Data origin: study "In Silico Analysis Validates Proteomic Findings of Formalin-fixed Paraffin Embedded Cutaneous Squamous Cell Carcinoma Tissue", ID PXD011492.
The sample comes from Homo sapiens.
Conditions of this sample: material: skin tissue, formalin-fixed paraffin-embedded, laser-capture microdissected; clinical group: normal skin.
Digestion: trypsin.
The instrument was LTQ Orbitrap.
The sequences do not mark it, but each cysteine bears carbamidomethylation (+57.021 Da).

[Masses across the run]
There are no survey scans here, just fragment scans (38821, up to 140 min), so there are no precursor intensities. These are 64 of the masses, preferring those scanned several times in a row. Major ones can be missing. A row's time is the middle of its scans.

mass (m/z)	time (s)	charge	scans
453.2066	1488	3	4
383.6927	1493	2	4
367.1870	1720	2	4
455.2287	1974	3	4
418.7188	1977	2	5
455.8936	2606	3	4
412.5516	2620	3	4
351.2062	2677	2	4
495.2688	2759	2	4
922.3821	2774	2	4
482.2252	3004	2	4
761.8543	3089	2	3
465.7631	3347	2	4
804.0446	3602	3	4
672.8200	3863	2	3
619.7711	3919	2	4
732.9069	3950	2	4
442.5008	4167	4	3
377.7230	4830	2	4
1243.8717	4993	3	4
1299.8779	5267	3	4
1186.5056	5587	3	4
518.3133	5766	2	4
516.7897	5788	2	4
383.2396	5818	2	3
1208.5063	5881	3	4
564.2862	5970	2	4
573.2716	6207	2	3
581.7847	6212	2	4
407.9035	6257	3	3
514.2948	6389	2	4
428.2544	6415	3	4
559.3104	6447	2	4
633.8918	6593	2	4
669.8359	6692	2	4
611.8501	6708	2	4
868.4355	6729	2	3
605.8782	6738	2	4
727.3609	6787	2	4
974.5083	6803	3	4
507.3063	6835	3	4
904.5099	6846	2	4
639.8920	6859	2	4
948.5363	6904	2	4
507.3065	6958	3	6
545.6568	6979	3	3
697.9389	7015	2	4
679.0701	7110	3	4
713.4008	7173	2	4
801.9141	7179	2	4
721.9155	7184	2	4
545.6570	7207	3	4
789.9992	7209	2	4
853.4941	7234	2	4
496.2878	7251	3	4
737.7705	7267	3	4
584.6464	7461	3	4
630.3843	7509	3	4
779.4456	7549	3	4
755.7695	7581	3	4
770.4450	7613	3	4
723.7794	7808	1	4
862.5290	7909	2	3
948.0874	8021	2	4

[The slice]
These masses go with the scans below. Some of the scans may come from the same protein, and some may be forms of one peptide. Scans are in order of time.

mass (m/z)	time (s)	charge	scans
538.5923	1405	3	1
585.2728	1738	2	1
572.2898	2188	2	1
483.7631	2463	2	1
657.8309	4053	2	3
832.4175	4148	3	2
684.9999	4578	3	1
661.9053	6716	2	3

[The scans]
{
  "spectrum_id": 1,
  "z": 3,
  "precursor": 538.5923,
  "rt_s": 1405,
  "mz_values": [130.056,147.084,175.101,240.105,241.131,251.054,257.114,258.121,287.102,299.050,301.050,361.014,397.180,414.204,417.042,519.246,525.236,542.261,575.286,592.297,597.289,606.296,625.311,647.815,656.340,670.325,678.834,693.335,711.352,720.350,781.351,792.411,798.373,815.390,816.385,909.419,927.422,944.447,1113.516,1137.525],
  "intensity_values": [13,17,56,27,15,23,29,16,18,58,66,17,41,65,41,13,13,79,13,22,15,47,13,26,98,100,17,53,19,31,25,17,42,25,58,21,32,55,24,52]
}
Fragment annotation:
- y6, 816.385
- y7 +Q, 944.447
- y10(2+) +RQQ, 678.834
- b3 +QER, 414.204
- b4 +Q, 542.261
- b5 +Q, 670.325
- b6 +Q, 798.373
- y7-17, 927.422
- b3-17, 397.180
- b4-17, 525.236
- b6-17, 781.351
- b7-17, 909.419
Hits:
1. QERQQQQQQQ[Deamidated]QR | 20%
2. QERQQQQQQ[Deamidated]QQR | 15%
3. QERQQQQQQQQ[Deamidated]R | 15%
4. QERQQQQQ[Deamidated]QQQR | 15%
Too few site-determining ions to place the modification firmly.
Protein: Phostensin (PPP1R18, Q6NYC8), if the peptide is right

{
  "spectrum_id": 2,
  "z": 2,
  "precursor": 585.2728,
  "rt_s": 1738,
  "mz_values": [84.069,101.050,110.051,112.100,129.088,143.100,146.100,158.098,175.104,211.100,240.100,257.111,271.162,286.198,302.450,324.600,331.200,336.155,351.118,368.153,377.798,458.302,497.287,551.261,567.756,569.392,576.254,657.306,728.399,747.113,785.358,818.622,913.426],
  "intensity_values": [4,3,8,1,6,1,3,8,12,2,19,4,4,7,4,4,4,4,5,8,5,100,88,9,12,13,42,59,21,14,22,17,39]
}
Fragment annotation:
- y4, 497.287
- y5 +C, 657.306
- y6 +Q, 785.358
- y7 +Q, 913.426
- b2-17, 240.100
- b3-17, 368.153
Hits:
1. QQQQCPPQR | 98%
Protein: Small proline-rich protein 4 (SPRR4, Q96PI1)

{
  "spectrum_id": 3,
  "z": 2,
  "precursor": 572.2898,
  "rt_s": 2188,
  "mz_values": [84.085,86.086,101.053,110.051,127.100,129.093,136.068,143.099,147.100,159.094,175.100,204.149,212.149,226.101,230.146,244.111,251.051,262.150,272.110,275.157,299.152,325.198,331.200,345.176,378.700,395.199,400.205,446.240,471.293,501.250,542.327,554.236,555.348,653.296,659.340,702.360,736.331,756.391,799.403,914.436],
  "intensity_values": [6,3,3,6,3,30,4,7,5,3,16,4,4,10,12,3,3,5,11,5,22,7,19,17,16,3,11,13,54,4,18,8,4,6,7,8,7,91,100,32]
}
Fragment annotation:
- y4, 471.293
- y5 +A, 542.327
- y6 +C, 702.360
- y7 +P, 799.403
- y7(2+), 400.205
- y8 +D, 914.436
- b2 +TK, 230.146
- b3 +D, 345.176
- int(PCAPQ), 554.236
Hits:
1. TKDPCAPQVK | 98%
Protein: Small proline-rich protein 4 (SPRR4, Q96PI1)

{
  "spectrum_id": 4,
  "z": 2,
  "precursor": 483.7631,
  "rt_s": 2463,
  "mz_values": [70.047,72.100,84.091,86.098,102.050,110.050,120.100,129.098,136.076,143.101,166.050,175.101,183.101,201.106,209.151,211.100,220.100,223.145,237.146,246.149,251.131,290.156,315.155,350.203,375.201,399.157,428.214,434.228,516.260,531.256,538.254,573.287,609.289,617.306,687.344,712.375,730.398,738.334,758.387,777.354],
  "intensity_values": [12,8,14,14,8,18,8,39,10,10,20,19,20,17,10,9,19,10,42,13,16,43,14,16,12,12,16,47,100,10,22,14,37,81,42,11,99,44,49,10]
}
Fragment annotation:
- y4, 516.260
- y5 +T, 617.306
- y6 +L, 730.398
- y7(2+) +H, 434.228
- y6-18, 712.375
- imm(L/I), 86.098
Hits:
1. VHLTPE[Methyl]EK | 45%
2. VHLTPEE[Methyl]K | 45%
Too few site-determining ions to place the modification firmly.
Protein: Hemoglobin subunit beta (HBB, P68871) (or a close relative)

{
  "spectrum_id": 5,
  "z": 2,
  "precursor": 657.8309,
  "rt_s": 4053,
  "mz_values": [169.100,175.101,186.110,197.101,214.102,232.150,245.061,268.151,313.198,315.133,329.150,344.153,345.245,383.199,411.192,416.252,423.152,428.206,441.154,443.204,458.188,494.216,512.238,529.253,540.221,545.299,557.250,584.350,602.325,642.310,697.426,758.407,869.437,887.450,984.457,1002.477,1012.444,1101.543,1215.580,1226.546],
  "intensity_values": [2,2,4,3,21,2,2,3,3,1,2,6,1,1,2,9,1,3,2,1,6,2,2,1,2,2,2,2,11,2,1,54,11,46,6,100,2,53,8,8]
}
Fragment annotation:
- y4, 416.252
- y5 +E, 545.299
- y6 +G, 602.325
- y8 +VG, 758.407
- y9 +E, 887.450
- y10 +D, 1002.477
- y11 +V, 1101.543
- y12 +N, 1215.580
- b4, 428.206
- b5 +E, 557.250
- y7-17, 642.310
- y9-18, 869.437
- y10-18, 984.457
- b5-17, 540.221
- a5, 529.253
Hits:
1. VNVDEVGGEALGR | 99%
Protein: Hemoglobin subunit beta (HBB, P68871) (or a close relative)

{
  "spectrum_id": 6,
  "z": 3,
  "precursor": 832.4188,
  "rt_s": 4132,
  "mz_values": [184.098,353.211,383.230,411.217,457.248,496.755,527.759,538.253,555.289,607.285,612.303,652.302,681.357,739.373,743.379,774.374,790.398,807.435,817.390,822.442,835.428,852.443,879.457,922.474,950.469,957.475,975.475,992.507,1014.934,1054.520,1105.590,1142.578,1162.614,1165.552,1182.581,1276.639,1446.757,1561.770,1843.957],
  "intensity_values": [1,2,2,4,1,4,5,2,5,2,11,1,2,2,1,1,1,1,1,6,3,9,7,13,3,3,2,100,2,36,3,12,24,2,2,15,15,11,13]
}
Fragment annotation: no assignments
Hits: none found

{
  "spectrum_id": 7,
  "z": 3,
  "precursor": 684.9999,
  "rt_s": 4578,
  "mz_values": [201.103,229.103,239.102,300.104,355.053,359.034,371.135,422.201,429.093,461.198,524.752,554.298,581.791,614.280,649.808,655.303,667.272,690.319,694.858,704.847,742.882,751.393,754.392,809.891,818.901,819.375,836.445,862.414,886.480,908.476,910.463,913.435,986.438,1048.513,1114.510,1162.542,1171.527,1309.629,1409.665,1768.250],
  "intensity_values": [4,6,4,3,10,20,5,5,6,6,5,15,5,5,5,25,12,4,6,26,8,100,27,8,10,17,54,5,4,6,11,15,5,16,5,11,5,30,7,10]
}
Fragment annotation:
- y6, 690.319
- y7 +E, 819.375
- y9 +SK[Methyl], 1048.513
- y9(2+), 524.752
- y10 +N, 1162.542
- y10(2+), 581.791
- y11 +F, 1309.629
- y11(2+), 655.303
- y12(2+) +V, 704.847
- y13(2+) +V, 754.392
- y14(2+) +E, 818.901
- y15(2+) +S, 862.414
- y3-17(2+), 201.103
- b15-17(2+), 809.891
Hits:
1. LDTSEVVFNSK[Methyl]EQGSWGR | 85%
Protein: Galectin-7 (LGALS7, P47929)

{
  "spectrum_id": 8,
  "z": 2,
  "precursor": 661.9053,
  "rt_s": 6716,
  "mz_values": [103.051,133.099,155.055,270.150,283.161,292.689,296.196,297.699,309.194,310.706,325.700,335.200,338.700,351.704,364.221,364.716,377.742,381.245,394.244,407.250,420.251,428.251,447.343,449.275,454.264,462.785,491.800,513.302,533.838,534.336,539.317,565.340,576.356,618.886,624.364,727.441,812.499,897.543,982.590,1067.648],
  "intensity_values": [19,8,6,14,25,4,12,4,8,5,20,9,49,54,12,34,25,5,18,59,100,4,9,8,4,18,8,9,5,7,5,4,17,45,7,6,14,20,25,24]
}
Fragment annotation: no assignments
Hits: unknown

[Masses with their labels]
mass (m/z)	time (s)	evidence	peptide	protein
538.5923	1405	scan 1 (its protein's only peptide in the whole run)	QERQQQQQQQ[Deamidated]QR (only a guess)	PPP1R18, if the peptide is right (rests on one peptide)
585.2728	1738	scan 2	QQQQCPPQR	SPRR4
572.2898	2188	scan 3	TKDPCAPQVK	SPRR4
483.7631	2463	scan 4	VHLTPE[Methyl]EK (site uncertain)	HBB (or a close relative)
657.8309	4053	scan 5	VNVDEVGGEALGR	HBB (or a close relative)
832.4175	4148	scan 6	unassigned	-
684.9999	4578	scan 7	LDTSEVVFNSK[Methyl]EQGSWGR	LGALS7
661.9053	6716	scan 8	unassigned	-

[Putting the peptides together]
- Scans 2 and 3: 2 peptides of Small proline-rich protein 4 (SPRR4, Q96PI1). These scans cover residues 9-17 and 42-51 of its 79 residues.
- Scans 4 and 5: 2 peptides of Hemoglobin subunit beta (HBB, P68871). These scans cover residues 2-9 and 19-31 of its 147 residues. 1 of the peptides could also come from a close relative.